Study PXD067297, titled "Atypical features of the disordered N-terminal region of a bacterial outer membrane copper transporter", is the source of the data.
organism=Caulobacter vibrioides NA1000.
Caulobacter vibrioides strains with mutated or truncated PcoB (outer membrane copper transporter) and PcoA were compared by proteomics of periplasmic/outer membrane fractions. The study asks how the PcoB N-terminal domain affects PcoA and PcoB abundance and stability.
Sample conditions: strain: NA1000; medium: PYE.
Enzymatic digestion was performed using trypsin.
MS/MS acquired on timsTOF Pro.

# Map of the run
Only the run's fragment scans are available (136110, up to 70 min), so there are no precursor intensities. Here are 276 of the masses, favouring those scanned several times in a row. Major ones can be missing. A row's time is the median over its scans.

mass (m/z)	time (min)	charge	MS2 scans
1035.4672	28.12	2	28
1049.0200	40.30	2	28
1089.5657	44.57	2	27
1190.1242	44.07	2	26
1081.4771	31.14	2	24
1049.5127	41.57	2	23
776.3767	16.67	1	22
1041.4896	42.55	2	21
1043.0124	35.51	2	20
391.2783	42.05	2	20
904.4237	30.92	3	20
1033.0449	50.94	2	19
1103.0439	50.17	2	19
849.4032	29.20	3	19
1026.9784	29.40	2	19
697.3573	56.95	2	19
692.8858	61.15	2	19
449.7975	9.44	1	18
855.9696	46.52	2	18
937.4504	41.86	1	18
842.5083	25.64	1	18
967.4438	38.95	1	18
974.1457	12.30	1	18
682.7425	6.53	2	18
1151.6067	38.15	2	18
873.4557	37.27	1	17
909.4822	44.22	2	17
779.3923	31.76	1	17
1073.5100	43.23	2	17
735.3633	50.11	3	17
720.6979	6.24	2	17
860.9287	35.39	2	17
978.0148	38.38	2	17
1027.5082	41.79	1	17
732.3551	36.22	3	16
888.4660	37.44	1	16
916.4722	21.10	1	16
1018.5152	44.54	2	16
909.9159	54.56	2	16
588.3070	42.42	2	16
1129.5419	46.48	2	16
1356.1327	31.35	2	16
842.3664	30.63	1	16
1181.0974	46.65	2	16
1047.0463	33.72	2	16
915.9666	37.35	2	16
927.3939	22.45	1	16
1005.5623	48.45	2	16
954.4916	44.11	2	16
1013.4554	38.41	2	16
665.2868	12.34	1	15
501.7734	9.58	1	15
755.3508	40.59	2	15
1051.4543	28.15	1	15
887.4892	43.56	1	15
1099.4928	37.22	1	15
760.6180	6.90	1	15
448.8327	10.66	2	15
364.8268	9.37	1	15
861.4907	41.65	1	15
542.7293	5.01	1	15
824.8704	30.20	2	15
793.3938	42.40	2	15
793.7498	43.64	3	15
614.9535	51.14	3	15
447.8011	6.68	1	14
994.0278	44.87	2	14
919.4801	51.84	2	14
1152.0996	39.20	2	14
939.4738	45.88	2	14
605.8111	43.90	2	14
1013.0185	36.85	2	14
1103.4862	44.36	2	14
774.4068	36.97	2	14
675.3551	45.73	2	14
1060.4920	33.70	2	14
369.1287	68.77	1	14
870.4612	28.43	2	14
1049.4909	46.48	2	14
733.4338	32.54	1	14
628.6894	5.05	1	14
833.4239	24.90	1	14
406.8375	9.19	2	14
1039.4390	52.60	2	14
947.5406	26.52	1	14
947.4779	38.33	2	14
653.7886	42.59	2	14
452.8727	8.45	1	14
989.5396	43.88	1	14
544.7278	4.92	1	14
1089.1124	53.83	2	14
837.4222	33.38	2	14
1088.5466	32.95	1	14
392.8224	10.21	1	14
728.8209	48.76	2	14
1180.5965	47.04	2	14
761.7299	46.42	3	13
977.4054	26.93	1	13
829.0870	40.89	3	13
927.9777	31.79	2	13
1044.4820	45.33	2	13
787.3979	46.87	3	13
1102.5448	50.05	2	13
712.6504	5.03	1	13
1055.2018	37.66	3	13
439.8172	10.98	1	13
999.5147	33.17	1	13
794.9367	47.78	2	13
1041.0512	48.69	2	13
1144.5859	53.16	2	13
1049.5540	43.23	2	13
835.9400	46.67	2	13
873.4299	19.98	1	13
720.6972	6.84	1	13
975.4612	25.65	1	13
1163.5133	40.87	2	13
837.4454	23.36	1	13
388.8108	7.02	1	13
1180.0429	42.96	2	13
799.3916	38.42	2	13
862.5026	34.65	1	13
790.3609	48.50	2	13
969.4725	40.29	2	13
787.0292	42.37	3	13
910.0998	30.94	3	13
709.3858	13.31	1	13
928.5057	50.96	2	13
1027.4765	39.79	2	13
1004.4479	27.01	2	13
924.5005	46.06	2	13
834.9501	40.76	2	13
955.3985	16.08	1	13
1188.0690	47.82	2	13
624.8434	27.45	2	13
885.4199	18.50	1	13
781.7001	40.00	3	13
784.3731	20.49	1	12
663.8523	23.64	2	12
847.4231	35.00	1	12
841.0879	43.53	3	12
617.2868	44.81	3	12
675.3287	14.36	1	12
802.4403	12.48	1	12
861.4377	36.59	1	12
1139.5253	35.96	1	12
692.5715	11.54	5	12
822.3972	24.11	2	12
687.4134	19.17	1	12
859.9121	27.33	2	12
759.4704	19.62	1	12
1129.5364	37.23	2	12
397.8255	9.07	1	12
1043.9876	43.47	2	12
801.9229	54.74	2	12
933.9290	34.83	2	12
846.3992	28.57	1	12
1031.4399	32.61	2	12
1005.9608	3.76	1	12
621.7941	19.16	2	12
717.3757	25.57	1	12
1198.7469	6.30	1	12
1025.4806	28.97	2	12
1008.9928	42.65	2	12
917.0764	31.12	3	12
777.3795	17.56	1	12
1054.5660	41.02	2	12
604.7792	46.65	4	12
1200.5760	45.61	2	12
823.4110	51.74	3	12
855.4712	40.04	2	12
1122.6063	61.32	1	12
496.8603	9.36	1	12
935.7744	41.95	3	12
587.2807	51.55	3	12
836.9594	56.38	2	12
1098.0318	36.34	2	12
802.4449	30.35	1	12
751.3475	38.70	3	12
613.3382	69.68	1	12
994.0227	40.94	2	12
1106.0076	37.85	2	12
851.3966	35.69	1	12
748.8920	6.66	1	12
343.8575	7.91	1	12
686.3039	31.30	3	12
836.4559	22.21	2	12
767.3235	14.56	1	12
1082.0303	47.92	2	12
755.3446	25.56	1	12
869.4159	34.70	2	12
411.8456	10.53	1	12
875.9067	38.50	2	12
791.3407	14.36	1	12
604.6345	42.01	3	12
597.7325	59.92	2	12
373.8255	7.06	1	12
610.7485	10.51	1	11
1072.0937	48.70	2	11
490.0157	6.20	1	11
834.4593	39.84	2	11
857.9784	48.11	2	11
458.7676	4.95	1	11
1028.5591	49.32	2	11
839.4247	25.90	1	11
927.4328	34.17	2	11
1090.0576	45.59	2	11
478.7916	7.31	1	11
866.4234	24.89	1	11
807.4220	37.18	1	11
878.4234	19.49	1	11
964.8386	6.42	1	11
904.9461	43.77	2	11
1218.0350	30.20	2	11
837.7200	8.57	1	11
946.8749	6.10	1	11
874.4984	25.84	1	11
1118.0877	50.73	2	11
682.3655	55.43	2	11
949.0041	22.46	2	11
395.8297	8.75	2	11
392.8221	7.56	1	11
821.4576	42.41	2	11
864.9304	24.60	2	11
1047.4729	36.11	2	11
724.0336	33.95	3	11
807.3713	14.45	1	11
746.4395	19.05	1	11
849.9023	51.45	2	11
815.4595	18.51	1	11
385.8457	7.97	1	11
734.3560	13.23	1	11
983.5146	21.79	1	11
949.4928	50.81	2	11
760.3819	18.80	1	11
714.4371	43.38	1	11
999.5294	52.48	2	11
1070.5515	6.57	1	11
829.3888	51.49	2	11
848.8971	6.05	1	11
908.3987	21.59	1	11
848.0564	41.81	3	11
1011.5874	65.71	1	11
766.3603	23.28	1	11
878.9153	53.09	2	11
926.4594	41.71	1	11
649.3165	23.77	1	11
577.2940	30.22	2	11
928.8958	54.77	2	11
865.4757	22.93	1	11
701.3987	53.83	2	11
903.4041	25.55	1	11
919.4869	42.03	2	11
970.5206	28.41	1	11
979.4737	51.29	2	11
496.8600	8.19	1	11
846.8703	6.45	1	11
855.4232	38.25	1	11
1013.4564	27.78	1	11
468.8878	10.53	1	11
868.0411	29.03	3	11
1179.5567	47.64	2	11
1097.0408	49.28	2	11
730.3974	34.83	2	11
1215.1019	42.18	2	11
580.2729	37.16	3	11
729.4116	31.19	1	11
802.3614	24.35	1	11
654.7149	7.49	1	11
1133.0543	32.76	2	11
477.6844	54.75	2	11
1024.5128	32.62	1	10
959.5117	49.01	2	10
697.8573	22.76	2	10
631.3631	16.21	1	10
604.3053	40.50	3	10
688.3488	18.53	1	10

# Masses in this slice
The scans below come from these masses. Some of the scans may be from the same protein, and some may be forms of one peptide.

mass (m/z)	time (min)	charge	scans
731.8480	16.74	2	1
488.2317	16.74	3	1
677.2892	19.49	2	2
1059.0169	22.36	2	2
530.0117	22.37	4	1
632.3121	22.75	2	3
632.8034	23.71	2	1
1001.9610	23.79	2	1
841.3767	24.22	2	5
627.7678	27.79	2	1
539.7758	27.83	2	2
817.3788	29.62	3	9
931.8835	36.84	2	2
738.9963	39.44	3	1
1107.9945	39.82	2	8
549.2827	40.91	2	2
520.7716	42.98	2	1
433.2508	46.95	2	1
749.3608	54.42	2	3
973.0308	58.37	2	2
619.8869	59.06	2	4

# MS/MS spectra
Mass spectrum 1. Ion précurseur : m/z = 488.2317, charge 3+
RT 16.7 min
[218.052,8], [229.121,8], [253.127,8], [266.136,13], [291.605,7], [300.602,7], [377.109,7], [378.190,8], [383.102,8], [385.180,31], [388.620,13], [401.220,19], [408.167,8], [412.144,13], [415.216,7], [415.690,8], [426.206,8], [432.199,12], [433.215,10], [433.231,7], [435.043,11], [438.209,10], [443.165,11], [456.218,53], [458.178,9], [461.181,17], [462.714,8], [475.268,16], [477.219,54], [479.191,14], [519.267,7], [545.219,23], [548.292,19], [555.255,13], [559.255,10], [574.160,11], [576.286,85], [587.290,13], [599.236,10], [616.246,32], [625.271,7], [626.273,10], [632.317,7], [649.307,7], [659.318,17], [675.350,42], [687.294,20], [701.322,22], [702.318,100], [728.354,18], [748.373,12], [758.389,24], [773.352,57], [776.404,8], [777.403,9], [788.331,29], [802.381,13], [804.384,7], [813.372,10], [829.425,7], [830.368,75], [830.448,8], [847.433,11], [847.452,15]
Peak assignments:
y4: 385.180
y5 +A: 456.218
y6 +C[+57.0215]: 616.246
y7 +A: 687.294
y8 +T: 788.331
b5: 477.219
b6 +V: 576.286
b7 +V: 675.350
b8 +T: 776.404
b9 +A: 847.433
y5-H2O: 438.209
b6-NH3: 559.255
b8-H2O: 758.389
b9-H2O: 829.425
b9-H2O^2: 415.216
a6: 548.292
int. PNHAV: 519.267
What it could be: {"GPNHAVVTAC[+57.0215]ATGAH": "secure, 99%"}
Protein: 3-oxoacyl-[acyl-carrier-protein] synthase 2 (CCNA_01750, A0A0H3CA77)

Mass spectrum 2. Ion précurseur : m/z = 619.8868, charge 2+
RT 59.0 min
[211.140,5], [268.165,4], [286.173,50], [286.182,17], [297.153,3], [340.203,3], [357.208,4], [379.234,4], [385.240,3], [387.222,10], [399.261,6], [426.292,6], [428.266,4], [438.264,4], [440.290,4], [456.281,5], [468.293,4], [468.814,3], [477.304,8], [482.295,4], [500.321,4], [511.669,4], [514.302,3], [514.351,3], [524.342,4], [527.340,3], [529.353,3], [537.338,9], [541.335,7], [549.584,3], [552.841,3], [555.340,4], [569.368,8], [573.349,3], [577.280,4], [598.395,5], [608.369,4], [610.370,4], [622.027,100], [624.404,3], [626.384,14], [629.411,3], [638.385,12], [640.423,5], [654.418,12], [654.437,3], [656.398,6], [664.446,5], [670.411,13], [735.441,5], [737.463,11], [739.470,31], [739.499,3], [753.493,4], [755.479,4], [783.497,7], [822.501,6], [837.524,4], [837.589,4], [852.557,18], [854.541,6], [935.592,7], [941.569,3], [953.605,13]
Peak assignments:
y3 +PLG: 286.173
y4 +T: 387.222
y7 +GLL: 670.411
y8 +I: 783.497
y10 +TG: 941.569
b4: 399.261
b5 +G: 456.281
b6 +I: 569.368
b7 +G: 626.384
b8 +L: 739.470
b9 +L: 852.557
b10 +T: 953.605
y3-H2O: 268.165
y5-H2O: 482.295
y9-H2O: 822.501
b5-H2O: 438.264
b7-H2O: 608.369
b10-H2O: 935.592
a7: 598.395
What it could be: {"VVVTGIGLLTPLG": "secure, 99%"}
Protein: 3-oxoacyl-[acyl-carrier-protein] synthase 2 (CCNA_01750, A0A0H3CA77)

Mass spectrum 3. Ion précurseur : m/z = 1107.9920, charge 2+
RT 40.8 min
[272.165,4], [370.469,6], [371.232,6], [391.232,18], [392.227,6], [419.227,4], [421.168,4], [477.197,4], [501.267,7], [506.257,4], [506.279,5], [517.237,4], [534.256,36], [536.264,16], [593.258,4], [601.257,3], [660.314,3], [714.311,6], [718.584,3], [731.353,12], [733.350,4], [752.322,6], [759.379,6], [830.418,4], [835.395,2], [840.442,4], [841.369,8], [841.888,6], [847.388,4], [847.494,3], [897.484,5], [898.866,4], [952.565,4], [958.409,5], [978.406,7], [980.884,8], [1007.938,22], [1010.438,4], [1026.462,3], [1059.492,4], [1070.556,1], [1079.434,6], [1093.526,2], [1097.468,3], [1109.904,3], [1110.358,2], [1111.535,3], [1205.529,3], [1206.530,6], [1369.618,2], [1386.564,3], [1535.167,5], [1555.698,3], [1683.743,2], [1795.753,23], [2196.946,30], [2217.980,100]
Peak assignments:
y5: 660.314
y6 +A: 731.353
y7 +V: 830.418
y10 +SC[+57.0215]Q: 1205.529
y14^2: 841.369
y15^2 +D: 898.866
y17^2 +AF: 1007.938
b3 +ISA: 272.165
b4 +F: 419.227
b5 +D: 534.256
b8 +PTD: 847.388
b9 +Y: 1010.438
b10 +S: 1097.468
b14: 1555.698
y6-NH3: 714.311
a4: 391.232
a5: 506.257
int. PTDY: 477.197
What it could be: {"ISAFDPTDYSC[+57.0215]QVAC[+57.0215]EVPR": "secure, 99%"}
Protein: 3-oxoacyl-[acyl-carrier-protein] synthase 2 (CCNA_01750, A0A0H3CA77)

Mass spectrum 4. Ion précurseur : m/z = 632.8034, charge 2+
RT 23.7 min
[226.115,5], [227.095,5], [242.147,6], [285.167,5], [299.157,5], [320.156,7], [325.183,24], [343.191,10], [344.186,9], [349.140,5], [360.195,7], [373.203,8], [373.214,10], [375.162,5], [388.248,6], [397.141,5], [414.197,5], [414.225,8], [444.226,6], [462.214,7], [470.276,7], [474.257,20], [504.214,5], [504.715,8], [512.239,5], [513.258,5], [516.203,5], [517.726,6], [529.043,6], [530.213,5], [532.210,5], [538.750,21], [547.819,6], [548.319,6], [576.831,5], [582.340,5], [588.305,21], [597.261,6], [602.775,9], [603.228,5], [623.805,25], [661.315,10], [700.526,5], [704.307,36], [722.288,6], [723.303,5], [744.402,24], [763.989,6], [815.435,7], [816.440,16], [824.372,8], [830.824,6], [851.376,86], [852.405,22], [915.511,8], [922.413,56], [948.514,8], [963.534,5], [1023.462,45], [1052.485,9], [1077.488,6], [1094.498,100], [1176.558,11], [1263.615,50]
Peak assignments:
y3 +PEK: 373.203
y4 +T: 474.257
y6 +N[+0.9840]D: 704.307
y7 +F: 851.376
y8 +A: 922.413
y9 +T: 1023.462
y9^2: 512.239
y10 +A: 1094.498
b3 +AVA: 242.147
b4 +T: 343.191
y10-NH3: 1077.488
y10-H2O^2: 538.750
y11-NH3: 1176.558
b4-H2O: 325.183
parent-H2O^2: 623.805
What it could be: {"AVATAFN[+0.9840]DTPEK": "probable, 95%"}
Protein: 3-oxoacyl-[acyl-carrier-protein] synthase 2 (CCNA_01750, A0A0H3CA77)

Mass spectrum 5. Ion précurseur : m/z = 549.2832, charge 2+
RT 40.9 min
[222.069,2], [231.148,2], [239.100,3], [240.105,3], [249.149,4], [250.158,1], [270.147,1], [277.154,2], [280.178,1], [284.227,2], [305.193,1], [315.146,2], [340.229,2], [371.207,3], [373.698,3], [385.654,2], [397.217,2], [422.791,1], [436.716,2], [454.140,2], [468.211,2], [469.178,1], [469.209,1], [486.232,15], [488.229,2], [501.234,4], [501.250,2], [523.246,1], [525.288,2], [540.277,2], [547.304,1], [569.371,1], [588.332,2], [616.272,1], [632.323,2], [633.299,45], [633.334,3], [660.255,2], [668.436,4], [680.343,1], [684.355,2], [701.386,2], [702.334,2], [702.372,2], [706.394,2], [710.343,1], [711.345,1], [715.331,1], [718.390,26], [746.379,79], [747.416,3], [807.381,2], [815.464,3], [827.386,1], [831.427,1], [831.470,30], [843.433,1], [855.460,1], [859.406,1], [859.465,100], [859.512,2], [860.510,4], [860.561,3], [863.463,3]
Peak assignments:
y2 +YG: 239.100
b3 +RVD: 371.207
b4 +D: 486.232
b5 +F: 633.299
b6 +I: 746.379
b6^2: 373.698
b7 +L: 859.465
b4-H2O: 468.211
b4-NH3: 469.209
b5-NH3: 616.272
a6: 718.390
a7: 831.470
parent-H2O^2: 540.277
int. LY: 277.154
What it could be: {"RVDDFILYG": "probable, 95%"}
Protein: 3-oxoacyl-[acyl-carrier-protein] synthase 2 (CCNA_01750, A0A0H3CA77)

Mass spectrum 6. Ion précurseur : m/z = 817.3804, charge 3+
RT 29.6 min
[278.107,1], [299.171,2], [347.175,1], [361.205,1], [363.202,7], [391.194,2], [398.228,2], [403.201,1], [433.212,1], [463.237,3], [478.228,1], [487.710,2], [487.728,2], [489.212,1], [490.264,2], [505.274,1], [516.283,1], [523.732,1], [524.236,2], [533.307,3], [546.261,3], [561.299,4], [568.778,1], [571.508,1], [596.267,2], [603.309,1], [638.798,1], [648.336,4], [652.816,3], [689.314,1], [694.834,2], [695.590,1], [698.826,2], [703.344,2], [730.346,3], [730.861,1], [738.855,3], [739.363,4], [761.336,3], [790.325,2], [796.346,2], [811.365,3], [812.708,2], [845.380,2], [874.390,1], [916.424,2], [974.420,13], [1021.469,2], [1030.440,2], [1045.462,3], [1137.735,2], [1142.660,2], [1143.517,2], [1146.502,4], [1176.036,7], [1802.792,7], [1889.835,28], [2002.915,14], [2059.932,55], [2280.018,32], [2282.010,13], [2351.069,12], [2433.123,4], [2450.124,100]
Peak assignments:
y6: 546.261
y8 +ED: 790.325
y10 +PS: 974.420
y10^2: 487.710
y11 +A: 1045.462
y12 +T: 1146.502
y14^2 +HI: 698.826
y18: 1802.792
y19 +S: 1889.835
y20 +L: 2002.915
y21 +G: 2059.932
y23 +GY: 2280.018
y24 +A: 2351.069
y24^2: 1176.036
b4: 391.194
b6 +GL: 561.299
b7 +S: 648.336
b12^2: 596.267
b13^2 +I: 652.816
b14^2 +T: 703.344
b15^2 +A: 738.855
y21-H2O^2: 1021.469
a4: 363.202
a6: 533.307
parent-H2O^3: 811.365
parent: 2450.124
b15^2 isotope: 739.363
What it could be: {"VAGYGLSGDAYHITAPSEDGEGGAR": "secure, 99%"}
Protein: 3-oxoacyl-[acyl-carrier-protein] synthase 2 (CCNA_01750, A0A0H3CA77)

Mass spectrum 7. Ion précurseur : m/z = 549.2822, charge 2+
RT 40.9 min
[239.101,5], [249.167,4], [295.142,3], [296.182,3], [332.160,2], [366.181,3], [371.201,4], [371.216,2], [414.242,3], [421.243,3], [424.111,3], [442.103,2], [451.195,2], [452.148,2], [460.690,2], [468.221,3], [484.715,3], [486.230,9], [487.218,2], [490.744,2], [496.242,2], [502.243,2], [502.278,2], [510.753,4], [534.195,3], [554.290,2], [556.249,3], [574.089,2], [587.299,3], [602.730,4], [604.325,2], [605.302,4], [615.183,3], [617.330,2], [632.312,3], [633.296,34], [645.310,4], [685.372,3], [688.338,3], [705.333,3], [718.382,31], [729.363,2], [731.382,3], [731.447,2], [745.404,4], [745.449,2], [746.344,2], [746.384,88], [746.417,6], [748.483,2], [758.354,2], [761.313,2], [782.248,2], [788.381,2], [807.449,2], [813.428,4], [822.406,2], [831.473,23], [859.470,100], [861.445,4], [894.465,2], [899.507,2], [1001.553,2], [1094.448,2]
Same precursor as scan 5 and at about the same time. The peaks in common include scan 5's b3, b4, b5, b6, b7 and y2.
Peak assignments:
y2 +YG: 239.101
b3 +RVD: 371.201
b4 +D: 486.230
b5 +F: 633.296
b6 +I: 746.384
b7 +L: 859.470
b4-H2O: 468.221
b6-NH3: 729.363
a5: 605.302
a6: 718.382
a7: 831.473
What it could be: {"RVDDFILYG": "secure, 98%"}
Protein: 3-oxoacyl-[acyl-carrier-protein] synthase 2 (CCNA_01750, A0A0H3CA77)

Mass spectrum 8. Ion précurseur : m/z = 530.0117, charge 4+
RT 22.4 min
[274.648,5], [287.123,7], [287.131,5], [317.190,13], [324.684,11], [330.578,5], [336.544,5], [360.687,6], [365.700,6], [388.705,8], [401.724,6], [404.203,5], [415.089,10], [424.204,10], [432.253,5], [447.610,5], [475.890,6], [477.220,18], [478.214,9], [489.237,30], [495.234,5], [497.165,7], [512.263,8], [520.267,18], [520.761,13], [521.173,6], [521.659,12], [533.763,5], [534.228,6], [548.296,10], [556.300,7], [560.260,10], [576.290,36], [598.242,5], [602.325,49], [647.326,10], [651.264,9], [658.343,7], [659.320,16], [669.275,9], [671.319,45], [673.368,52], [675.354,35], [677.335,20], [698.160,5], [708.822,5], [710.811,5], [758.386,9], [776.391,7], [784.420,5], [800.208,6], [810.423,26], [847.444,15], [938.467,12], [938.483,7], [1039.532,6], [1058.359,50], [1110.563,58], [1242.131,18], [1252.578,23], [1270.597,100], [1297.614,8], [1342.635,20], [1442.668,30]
Against scan 1, the neutral mass is about 654.34 Da heavier. The peaks in common include scan 1's b5, b6, b7, b8 and b9. Moved by the same mass: scan 1's y4 to 1039.532 (y11 here), y5 to 1110.563 (y12 here), y6 to 1270.597 (y13 here), y8 to 1442.668 (y15 here).
Peak assignments:
y3 +AAR: 317.190
y5 +GD: 489.237
y6 +I: 602.325
y7 +A: 673.368
y8 +H: 810.423
y10 +GA: 938.483
y11 +T: 1039.532
y11^2: 520.267
y12 +A: 1110.563
y13 +C[+57.0215]: 1270.597
y13^3: 424.204
y14^2 +A: 671.319
y15 +T: 1442.668
b5: 477.220
b6 +V: 576.290
b7 +V: 675.354
b8 +T: 776.391
b8^2: 388.705
b9 +A: 847.444
y13-H2O: 1252.578
b7-NH3: 658.343
b8-H2O: 758.386
b10-H2O^2: 495.234
a6: 548.296
What it could be: {"GPNHAVVTAC[+57.0215]ATGAHAIGDAAR": "secure, 99%"}
Protein: 3-oxoacyl-[acyl-carrier-protein] synthase 2 (CCNA_01750, A0A0H3CA77)

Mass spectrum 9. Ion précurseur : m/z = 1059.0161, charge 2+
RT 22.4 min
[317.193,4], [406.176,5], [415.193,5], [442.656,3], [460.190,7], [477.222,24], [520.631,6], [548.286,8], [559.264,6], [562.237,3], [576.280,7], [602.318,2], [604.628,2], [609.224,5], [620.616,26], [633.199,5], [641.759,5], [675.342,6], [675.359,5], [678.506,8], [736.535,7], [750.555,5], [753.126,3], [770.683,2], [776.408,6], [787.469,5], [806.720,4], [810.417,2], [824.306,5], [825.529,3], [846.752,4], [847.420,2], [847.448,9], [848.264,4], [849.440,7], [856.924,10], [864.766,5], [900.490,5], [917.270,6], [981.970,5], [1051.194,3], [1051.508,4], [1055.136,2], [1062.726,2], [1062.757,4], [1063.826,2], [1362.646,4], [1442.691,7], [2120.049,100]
Same neutral mass as scan 8, at another charge and at about the same time. Recurring here: that scan's b6, b7, b8, b9, y3, y6, y8 and y15.
Peak assignments:
y3 +AAR: 317.193
y6 +IGD: 602.318
y8 +HA: 810.417
y15: 1442.691
y20^2: 981.970
b4: 406.176
b5 +A: 477.222
b6 +V: 576.280
b7 +V: 675.359
b8 +T: 776.408
b9 +A: 847.448
y4-NH3: 415.193
y18-H2O^2: 847.420
b5-NH3: 460.190
b6-NH3: 559.264
What it could be: {"GPNHAVVTAC[+57.0215]ATGAHAIGDAAR": "probable, 90%"}
Protein: 3-oxoacyl-[acyl-carrier-protein] synthase 2 (CCNA_01750, A0A0H3CA77)

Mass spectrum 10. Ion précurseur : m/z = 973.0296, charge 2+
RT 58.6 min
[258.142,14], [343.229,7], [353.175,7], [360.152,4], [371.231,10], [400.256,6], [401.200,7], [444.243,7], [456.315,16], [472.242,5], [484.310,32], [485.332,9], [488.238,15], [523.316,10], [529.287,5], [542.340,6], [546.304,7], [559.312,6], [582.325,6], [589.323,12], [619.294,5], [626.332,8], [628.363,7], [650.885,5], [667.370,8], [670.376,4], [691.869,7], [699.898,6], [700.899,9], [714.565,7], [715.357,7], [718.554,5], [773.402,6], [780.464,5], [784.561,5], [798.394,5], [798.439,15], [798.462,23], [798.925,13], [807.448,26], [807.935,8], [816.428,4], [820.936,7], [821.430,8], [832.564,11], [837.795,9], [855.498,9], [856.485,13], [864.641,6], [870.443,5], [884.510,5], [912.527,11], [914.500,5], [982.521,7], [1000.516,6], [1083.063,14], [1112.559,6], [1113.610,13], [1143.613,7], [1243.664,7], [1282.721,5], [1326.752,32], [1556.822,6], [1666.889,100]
Peak assignments:
y6: 619.294
b3 +TGV: 258.142
b4 +I: 371.231
b5 +L: 484.310
b7 +GS: 628.363
b9 +GI: 798.462
b10 +G: 855.498
b11 +G: 912.527
b15: 1326.752
y17-H2O: 1556.822
b6-H2O: 523.316
b8-H2O: 667.370
b9-H2O: 780.464
b19-H2O: 1666.889
a4: 343.229
a5: 456.315
a11: 884.510
int. TIAD: 401.200
What it could be: {"TGVILGSGIGGLSTIADTALE": "probable, 90%"}
Protein: 3-oxoacyl-[acyl-carrier-protein] synthase 2 (CCNA_01750, A0A0H3CA77)

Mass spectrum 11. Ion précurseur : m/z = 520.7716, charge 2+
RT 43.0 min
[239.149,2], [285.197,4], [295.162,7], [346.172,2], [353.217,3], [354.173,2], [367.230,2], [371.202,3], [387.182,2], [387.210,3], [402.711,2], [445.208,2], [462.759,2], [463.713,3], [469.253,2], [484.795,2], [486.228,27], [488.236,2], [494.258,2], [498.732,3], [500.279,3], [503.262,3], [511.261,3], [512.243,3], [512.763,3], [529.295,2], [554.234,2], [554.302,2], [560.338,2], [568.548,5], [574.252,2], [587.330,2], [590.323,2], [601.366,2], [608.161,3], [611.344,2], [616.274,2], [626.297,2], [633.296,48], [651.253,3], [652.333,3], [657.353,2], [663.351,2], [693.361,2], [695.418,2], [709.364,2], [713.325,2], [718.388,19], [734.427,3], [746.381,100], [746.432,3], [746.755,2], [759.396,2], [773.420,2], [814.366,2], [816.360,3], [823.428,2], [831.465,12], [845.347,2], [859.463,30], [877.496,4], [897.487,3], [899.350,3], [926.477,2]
Relative to scan 7, the neutral mass is about 57.02 Da lighter. Shared peaks include that scan's b3, b4, b5, b6 and b7.
Peak assignments:
y2 +LY: 295.162
b3 +RVD: 371.202
b4 +D: 486.228
b5 +F: 633.296
b6 +I: 746.381
b7 +L: 859.463
y5-H2O: 652.333
b2-NH3: 239.149
b3-NH3: 354.173
b5-NH3: 616.274
a6: 718.388
a7: 831.465
What it could be: {"RVDDFILY": "secure, 98%"}
Protein: 3-oxoacyl-[acyl-carrier-protein] synthase 2 (CCNA_01750, A0A0H3CA77)

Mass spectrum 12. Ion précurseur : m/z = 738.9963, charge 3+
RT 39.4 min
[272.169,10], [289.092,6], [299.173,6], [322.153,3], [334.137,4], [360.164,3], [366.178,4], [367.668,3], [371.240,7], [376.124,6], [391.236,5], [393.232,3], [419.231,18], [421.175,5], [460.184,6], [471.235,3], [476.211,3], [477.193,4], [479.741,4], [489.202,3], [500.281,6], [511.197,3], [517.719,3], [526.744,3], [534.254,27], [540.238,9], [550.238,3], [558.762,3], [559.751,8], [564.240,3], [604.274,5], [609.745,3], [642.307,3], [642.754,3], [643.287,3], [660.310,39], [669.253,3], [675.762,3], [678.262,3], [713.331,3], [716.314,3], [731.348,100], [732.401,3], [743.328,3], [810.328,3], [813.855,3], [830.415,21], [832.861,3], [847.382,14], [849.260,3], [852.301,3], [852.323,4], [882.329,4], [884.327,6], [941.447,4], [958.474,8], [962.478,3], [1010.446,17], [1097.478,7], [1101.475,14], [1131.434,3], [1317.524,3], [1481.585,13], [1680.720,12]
The same neutral mass as scan 3, in a different charge state. Recurring here: scan 3's b4, b5, b8, b9, b10, y5, y6 and y7.
Peak assignments:
y2 +PR: 272.169
y3 +V: 371.240
y4 +E: 500.281
y5 +C[+57.0215]: 660.310
y6 +A: 731.348
y6^2: 366.178
y7 +V: 830.415
y8 +Q: 958.474
y8^2: 479.741
y9^2 +C[+57.0215]: 559.751
b4: 419.231
b5 +D: 534.254
b8 +PTD: 847.382
b9 +Y: 1010.446
b10 +S: 1097.478
y5-H2O: 642.307
y5-NH3: 643.287
y6-H2O: 713.331
y8-NH3: 941.447
y9-NH3: 1101.475
y14-NH3^2: 832.861
int. AFD: 334.137
int. SC[+57.0215]Q: 376.124
int. VAC[+57.0215]E: 460.184
int. PTDY: 477.193
What it could be: {"ISAFDPTDYSC[+57.0215]QVAC[+57.0215]EVPR": "secure, 99%"}
Protein: 3-oxoacyl-[acyl-carrier-protein] synthase 2 (CCNA_01750, A0A0H3CA77)

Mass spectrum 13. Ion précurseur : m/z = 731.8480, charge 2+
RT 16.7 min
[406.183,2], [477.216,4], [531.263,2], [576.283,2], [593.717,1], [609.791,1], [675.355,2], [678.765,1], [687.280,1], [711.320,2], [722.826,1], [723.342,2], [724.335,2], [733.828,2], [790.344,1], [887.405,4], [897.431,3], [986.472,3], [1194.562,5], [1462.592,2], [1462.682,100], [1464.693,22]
The same neutral mass as scan 1, in a different charge state and at about the same time. Recurring here: that scan's b5, b6, b7 and y7.
Peak assignments:
y7: 687.280
y9 +VT: 887.405
y10 +V: 986.472
y12 +HA: 1194.562
b4: 406.183
b5 +A: 477.216
b6 +V: 576.283
b7 +V: 675.355
b13-H2O^2: 609.791
parent-NH3^2: 723.342
parent: 1462.682
What it could be: {"GPNHAVVTAC[+57.0215]ATGAH": "probable, 90%"}
Protein: 3-oxoacyl-[acyl-carrier-protein] synthase 2 (CCNA_01750, A0A0H3CA77)

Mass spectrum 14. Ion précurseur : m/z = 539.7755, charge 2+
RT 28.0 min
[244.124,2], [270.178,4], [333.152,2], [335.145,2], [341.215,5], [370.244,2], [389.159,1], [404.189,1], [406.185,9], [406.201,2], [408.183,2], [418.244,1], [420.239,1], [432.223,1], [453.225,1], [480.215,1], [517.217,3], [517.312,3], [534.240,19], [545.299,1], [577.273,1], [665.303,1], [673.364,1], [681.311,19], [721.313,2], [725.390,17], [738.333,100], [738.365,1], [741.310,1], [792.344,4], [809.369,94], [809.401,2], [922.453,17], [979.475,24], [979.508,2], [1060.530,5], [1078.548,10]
Peak assignments:
y2 +C[+57.0215]R: 335.145
y3 +A: 406.185
y4 +Q: 534.240
y5 +F: 681.311
y6 +G: 738.333
y7 +A: 809.369
y8 +I: 922.453
y9 +G: 979.475
b3 +VGI: 270.178
b4 +A: 341.215
b6 +GF: 545.299
b7 +Q: 673.364
y3-NH3: 389.159
y4-NH3: 517.217
y6-NH3: 721.313
y7-NH3: 792.344
a6: 517.312
parent: 1078.548
int. GFQ: 333.152
int. AGFQ: 404.189
What it could be: {"VGIAGFQAC[+57.0215]R": "secure, 99%"}
Protein: 3-oxoacyl-[acyl-carrier-protein] synthase 2 (CCNA_01750, A0A0H3CA77)

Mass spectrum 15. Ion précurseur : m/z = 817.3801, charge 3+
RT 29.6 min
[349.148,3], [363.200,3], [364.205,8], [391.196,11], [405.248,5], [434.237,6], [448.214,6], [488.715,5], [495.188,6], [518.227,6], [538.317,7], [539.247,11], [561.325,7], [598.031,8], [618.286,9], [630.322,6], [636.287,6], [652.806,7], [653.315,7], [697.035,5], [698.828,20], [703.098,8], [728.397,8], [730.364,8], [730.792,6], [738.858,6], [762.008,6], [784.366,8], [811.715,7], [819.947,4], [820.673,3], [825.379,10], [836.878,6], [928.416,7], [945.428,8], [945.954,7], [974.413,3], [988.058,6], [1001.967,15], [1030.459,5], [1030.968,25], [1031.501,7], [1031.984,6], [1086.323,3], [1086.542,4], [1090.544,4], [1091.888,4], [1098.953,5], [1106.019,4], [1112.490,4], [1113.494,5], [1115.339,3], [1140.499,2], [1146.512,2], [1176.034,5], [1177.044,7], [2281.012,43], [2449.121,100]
The same precursor as scan 6 and at about the same time. Recurring here: scan 6's b4, b13^2, b15^2, y10, y12, y14^2 and y24^2.
Peak assignments:
y10: 974.413
y12 +TA: 1146.512
y14^2 +HI: 698.828
y19^2: 945.428
y20^2 +L: 1001.967
y21^2 +G: 1030.459
y23^2 +GY: 1140.499
y24^2 +A: 1176.034
b4: 391.196
b5 +G: 448.214
b13^2: 652.806
b15^2 +TA: 738.858
b7-H2O: 630.322
a4: 363.200
parent-NH3^3: 811.715
What it could be: {"VAGYGLSGDAYHITAPSEDGEGGAR": "probable, 90%"}
Protein: 3-oxoacyl-[acyl-carrier-protein] synthase 2 (CCNA_01750, A0A0H3CA77)

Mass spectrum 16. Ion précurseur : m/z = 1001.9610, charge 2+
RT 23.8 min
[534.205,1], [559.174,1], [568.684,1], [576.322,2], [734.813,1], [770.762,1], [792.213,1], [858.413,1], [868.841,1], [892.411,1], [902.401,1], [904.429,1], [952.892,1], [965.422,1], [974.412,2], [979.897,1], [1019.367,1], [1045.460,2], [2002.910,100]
Peak assignments:
y10: 974.412
y11 +A: 1045.460
parent: 2002.910
What it could be: {"LSGDAYHITAPSEDGEGGAR": "uncertain, 60%"}
Protein: 3-oxoacyl-[acyl-carrier-protein] synthase 2 (CCNA_01750, A0A0H3CA77), if the peptide is right

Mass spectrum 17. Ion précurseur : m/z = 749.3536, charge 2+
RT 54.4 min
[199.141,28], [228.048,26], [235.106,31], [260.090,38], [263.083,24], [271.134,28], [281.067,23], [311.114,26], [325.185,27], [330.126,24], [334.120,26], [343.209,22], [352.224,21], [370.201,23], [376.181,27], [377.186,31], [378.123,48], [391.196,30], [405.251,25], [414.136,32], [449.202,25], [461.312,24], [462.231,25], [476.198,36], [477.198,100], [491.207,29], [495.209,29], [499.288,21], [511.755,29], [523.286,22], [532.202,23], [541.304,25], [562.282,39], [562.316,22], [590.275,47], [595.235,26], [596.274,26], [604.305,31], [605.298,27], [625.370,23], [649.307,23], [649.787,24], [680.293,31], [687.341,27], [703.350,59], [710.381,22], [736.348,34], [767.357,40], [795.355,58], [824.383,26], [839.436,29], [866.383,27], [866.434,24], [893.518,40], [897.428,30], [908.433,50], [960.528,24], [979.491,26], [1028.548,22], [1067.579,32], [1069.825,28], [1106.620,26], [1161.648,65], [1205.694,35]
Peak assignments:
y2 +DE: 263.083
y3 +A: 334.120
y5 +AA: 476.198
y8 +YGV: 795.355
y9 +L: 908.433
b3 +VDD: 330.126
b4 +F: 477.198
b5 +I: 590.275
b7 +LY: 866.434
a4: 449.202
a5: 562.282
What it could be: {"VDDFILYGVAAADE": "secure, 99%"}
Protein: 3-oxoacyl-[acyl-carrier-protein] synthase 2 (CCNA_01750, A0A0H3CA77)

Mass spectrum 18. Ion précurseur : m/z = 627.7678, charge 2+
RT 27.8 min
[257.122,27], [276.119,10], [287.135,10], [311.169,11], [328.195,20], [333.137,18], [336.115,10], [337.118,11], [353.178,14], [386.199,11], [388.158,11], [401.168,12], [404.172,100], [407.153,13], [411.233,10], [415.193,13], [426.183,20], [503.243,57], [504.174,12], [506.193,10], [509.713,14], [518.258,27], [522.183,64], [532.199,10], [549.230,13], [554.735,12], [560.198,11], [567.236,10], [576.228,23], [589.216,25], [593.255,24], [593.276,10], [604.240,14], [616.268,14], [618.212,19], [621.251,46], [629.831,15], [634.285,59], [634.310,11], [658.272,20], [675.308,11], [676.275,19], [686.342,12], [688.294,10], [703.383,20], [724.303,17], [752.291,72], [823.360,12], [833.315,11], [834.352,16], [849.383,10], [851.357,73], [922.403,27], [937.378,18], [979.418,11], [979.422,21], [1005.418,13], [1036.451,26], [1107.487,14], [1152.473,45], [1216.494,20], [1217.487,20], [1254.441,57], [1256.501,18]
Peak assignments:
y3 +GAE: 276.119
y4 +G: 333.137
y5 +A: 404.172
y6 +V: 503.243
y7 +M: 634.285
b3 +YGD: 336.115
b4 +A: 407.153
b5 +D: 522.183
b6 +V: 621.251
b7 +M: 752.291
b8 +V: 851.357
b9 +A: 922.403
b10 +G: 979.418
b11 +G: 1036.451
b12 +A: 1107.487
y7-H2O: 616.268
b5-H2O: 504.174
a6: 593.255
a8: 823.360
int. AGGA: 257.122
int. DADV: 401.168
What it could be: {"YGDADVMVAGGAE": "secure, 99%"}
Protein: 3-oxoacyl-[acyl-carrier-protein] synthase 2 (CCNA_01750, A0A0H3CA77)

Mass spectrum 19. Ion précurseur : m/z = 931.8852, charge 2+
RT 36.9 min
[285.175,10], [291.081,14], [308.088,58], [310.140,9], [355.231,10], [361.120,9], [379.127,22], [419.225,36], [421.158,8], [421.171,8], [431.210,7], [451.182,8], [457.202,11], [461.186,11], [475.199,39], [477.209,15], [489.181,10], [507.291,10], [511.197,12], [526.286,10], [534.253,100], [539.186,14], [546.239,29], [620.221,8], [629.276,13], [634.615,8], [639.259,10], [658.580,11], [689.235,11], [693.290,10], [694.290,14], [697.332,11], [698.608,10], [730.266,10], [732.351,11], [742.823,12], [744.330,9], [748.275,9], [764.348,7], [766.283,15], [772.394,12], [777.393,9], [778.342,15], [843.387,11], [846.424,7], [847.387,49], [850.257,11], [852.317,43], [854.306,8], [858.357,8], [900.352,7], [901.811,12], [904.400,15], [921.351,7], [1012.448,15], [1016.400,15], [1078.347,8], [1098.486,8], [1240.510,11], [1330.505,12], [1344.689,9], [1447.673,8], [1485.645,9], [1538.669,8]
Compared with scan 12, the neutral mass is about 352.21 Da lighter. Recurring here: scan 12's b4, b5 and b8. Moved by the same mass: scan 12's y6 to 379.127 (y3 here).
Peak assignments:
y2 +C[+57.0215]E: 308.088
y3 +A: 379.127
y6 +C[+57.0215]QV: 766.283
b4: 419.225
b5 +D: 534.253
b7 +PT: 732.351
b8 +D: 847.387
y3-H2O: 361.120
y6-H2O: 748.275
b14-NH3: 1538.669
int. SAFD: 421.171
int. SC[+57.0215]QV: 475.199
int. YSC[+57.0215]Q: 539.186
What it could be: {"ISAFDPTDYSC[+57.0215]QVAC[+57.0215]E": "probable, 90%"}
Protein: 3-oxoacyl-[acyl-carrier-protein] synthase 2 (CCNA_01750, A0A0H3CA77)

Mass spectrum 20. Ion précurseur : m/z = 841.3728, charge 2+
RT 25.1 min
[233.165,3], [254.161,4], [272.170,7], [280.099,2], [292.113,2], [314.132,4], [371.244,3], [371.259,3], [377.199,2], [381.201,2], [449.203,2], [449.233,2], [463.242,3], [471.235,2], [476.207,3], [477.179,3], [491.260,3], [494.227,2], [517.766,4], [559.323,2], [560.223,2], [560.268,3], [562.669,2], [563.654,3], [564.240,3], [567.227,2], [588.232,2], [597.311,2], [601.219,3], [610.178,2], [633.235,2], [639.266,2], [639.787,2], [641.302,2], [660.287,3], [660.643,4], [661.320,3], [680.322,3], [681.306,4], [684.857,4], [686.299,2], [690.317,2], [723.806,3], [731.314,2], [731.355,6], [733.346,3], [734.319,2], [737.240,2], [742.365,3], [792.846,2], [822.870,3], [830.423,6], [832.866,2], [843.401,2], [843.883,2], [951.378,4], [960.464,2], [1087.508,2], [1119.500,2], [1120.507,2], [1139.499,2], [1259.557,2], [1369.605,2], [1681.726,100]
Relative to scan 12, this peptide measures about 533.24 Da lighter. Shared peaks include scan 12's y2, y3, y6 and y7. Shifted by that mass: scan 12's b10 to 564.240 (b5 here).
Peak assignments:
y2 +PR: 272.170
y3 +V: 371.244
y6 +AC[+57.0215]E: 731.355
y7 +V: 830.423
y13^2: 792.846
b3 +PTD: 314.132
b5 +YS: 564.240
b8 +C[+57.0215]QV: 951.378
y2-H2O: 254.161
y8-NH3^2: 471.235
parent-NH3^2: 832.866
What it could be: {"PTDYSC[+57.0215]QVAC[+57.0215]EVPR": "favoured, 75%"}
Protein: 3-oxoacyl-[acyl-carrier-protein] synthase 2 (CCNA_01750, A0A0H3CA77), if the peptide is right

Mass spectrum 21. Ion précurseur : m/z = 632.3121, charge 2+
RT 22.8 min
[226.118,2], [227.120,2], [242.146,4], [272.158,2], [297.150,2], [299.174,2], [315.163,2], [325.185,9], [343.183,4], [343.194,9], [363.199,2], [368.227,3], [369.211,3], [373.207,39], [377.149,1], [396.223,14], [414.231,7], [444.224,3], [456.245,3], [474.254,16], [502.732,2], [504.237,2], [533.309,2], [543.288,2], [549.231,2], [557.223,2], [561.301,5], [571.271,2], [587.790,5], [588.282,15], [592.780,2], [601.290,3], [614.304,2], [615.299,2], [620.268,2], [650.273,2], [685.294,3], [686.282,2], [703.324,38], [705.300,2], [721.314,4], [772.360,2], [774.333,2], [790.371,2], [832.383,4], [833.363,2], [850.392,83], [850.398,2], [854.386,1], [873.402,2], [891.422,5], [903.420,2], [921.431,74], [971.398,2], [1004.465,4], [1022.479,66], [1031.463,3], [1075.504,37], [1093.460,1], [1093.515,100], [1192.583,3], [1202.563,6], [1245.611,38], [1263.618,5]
Relative to scan 4, this peptide measures about 0.98 Da lighter. Shared peaks include scan 4's b3, b4, y3 and y4. Moved by the same mass: scan 4's y6 to 703.324, y7 to 850.392, y8 to 921.431, y9 to 1022.479, y10 to 1093.515.
Peak assignments:
y3 +PEK: 373.207
y4 +T: 474.254
y6 +ND: 703.324
y7 +F: 850.392
y8 +A: 921.431
y9 +T: 1022.479
y10 +A: 1093.515
y11 +V: 1192.583
b3 +AVA: 242.146
b4 +T: 343.194
b5 +A: 414.231
b6 +F: 561.301
b8 +ND: 790.371
b9 +T: 891.422
y4-H2O: 456.245
y5-H2O: 571.271
y7-H2O: 832.383
y7-NH3: 833.363
y8-H2O: 903.420
y9-H2O: 1004.465
y9-H2O^2: 502.732
y10-H2O: 1075.504
y11-H2O^2: 587.790
y11-NH3^2: 588.282
b4-H2O: 325.185
b5-H2O: 396.223
b6-H2O: 543.288
b8-H2O: 772.360
b9-H2O: 873.402
a6: 533.309
parent: 1263.618
int. VAT: 272.158
What it could be: {"AVATAFNDTPEK": "secure, 99%"}
Protein: 3-oxoacyl-[acyl-carrier-protein] synthase 2 (CCNA_01750, A0A0H3CA77)

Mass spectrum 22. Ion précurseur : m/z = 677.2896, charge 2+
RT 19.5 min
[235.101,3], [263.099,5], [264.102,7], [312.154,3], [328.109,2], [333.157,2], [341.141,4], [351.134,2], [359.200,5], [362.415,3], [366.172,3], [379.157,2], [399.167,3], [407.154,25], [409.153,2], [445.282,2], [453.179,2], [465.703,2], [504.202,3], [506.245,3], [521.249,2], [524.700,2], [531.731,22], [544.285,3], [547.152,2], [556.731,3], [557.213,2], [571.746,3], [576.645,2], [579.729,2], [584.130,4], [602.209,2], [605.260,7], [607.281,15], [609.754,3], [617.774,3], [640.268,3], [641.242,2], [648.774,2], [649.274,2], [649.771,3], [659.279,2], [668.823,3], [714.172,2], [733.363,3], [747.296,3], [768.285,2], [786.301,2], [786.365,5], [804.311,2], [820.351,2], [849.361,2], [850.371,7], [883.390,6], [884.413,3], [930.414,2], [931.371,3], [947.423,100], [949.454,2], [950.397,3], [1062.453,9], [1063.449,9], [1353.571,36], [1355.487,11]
Peak assignments:
y3 +SPR: 359.200
y4 +M[+15.9949]: 506.245
y5 +T: 607.281
y7 +DQ: 850.371
y8 +P: 947.423
y9 +D: 1062.453
y9^2: 531.731
y10^2 +F: 605.260
y11^2 +S: 648.774
b4: 407.154
b5 +P: 504.202
b7 +DQ: 747.296
y8-NH3: 930.414
y8-NH3^2: 465.703
y11-NH3^2: 640.268
b9-CH4SO: 931.371
a4: 379.157
parent: 1353.571
y11^2 isotope: 649.274
y11^2 2nd isotope: 649.771
y9 isotope: 1063.449
What it could be: {"GSFDPDQTM[+15.9949]SPR": "secure, 99%"}
Protein: 3-oxoacyl-[acyl-carrier-protein] synthase 2 (CCNA_01750, A0A0H3CA77)

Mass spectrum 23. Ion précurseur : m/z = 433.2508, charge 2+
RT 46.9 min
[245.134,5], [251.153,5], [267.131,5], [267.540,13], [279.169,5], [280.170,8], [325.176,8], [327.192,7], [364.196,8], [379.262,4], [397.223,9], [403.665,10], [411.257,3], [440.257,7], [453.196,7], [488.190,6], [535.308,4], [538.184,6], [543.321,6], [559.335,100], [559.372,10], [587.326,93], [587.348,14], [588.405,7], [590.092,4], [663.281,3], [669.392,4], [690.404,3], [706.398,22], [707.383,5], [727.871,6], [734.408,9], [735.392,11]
Peak assignments:
y2 +FI: 279.169
b4: 440.257
b5 +F: 587.326
b6 +F: 734.408
a5: 559.335
What it could be: {"RVSPFFI": "probable, 85%"}
Protein: 3-oxoacyl-[acyl-carrier-protein] synthase 2 (CCNA_01750, A0A0H3CA77)

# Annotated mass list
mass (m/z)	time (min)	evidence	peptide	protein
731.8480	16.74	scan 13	GPNHAVVTAC[+57.0215]ATGAH	3-oxoacyl-[acyl-carrier-protein] synthase 2 (A0A0H3CA77)
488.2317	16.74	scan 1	GPNHAVVTAC[+57.0215]ATGAH	3-oxoacyl-[acyl-carrier-protein] synthase 2 (A0A0H3CA77)
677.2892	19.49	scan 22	GSFDPDQTM[+15.9949]SPR	3-oxoacyl-[acyl-carrier-protein] synthase 2 (A0A0H3CA77)
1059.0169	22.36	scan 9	GPNHAVVTAC[+57.0215]ATGAHAIGDAAR	3-oxoacyl-[acyl-carrier-protein] synthase 2 (A0A0H3CA77)
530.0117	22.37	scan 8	GPNHAVVTAC[+57.0215]ATGAHAIGDAAR	3-oxoacyl-[acyl-carrier-protein] synthase 2 (A0A0H3CA77)
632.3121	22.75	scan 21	AVATAFNDTPEK	3-oxoacyl-[acyl-carrier-protein] synthase 2 (A0A0H3CA77)
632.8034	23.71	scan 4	AVATAFN[+0.9840]DTPEK	3-oxoacyl-[acyl-carrier-protein] synthase 2 (A0A0H3CA77)
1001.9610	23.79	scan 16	LSGDAYHITAPSEDGEGGAR (uncertain)	3-oxoacyl-[acyl-carrier-protein] synthase 2 (A0A0H3CA77), if the peptide is right
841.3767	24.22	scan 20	PTDYSC[+57.0215]QVAC[+57.0215]EVPR (uncertain)	3-oxoacyl-[acyl-carrier-protein] synthase 2 (A0A0H3CA77), if the peptide is right
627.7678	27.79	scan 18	YGDADVMVAGGAE	3-oxoacyl-[acyl-carrier-protein] synthase 2 (A0A0H3CA77)
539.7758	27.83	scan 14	VGIAGFQAC[+57.0215]R	3-oxoacyl-[acyl-carrier-protein] synthase 2 (A0A0H3CA77)
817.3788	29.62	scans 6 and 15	VAGYGLSGDAYHITAPSEDGEGGAR	3-oxoacyl-[acyl-carrier-protein] synthase 2 (A0A0H3CA77)
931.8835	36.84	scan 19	ISAFDPTDYSC[+57.0215]QVAC[+57.0215]E	3-oxoacyl-[acyl-carrier-protein] synthase 2 (A0A0H3CA77)
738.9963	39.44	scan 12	ISAFDPTDYSC[+57.0215]QVAC[+57.0215]EVPR	3-oxoacyl-[acyl-carrier-protein] synthase 2 (A0A0H3CA77)
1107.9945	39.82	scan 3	ISAFDPTDYSC[+57.0215]QVAC[+57.0215]EVPR	3-oxoacyl-[acyl-carrier-protein] synthase 2 (A0A0H3CA77)
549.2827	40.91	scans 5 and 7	RVDDFILYG	3-oxoacyl-[acyl-carrier-protein] synthase 2 (A0A0H3CA77)
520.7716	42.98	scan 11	RVDDFILY	3-oxoacyl-[acyl-carrier-protein] synthase 2 (A0A0H3CA77)
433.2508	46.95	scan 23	RVSPFFI	3-oxoacyl-[acyl-carrier-protein] synthase 2 (A0A0H3CA77)
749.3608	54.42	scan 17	VDDFILYGVAAADE	3-oxoacyl-[acyl-carrier-protein] synthase 2 (A0A0H3CA77)
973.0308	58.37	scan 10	TGVILGSGIGGLSTIADTALE	3-oxoacyl-[acyl-carrier-protein] synthase 2 (A0A0H3CA77)
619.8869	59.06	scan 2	VVVTGIGLLTPLG	3-oxoacyl-[acyl-carrier-protein] synthase 2 (A0A0H3CA77)

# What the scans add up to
- Scans 1, 2, 3, 4, 5, 6, 7, 8, 9, 10, 11, 12, 13, 14, 15, 17, 18, 19, 21, 22 and 23: 15 peptides of 3-oxoacyl-[acyl-carrier-protein] synthase 2 (CCNA_01750, A0A0H3CA77). These scans cover residues 4-16, 36-54, 67-78, 82-96, 114-134, 142-148, 168-189, 193-205, 211-232 and 272-296 of its 426 residues. Scans 16 and 20 may belong here too.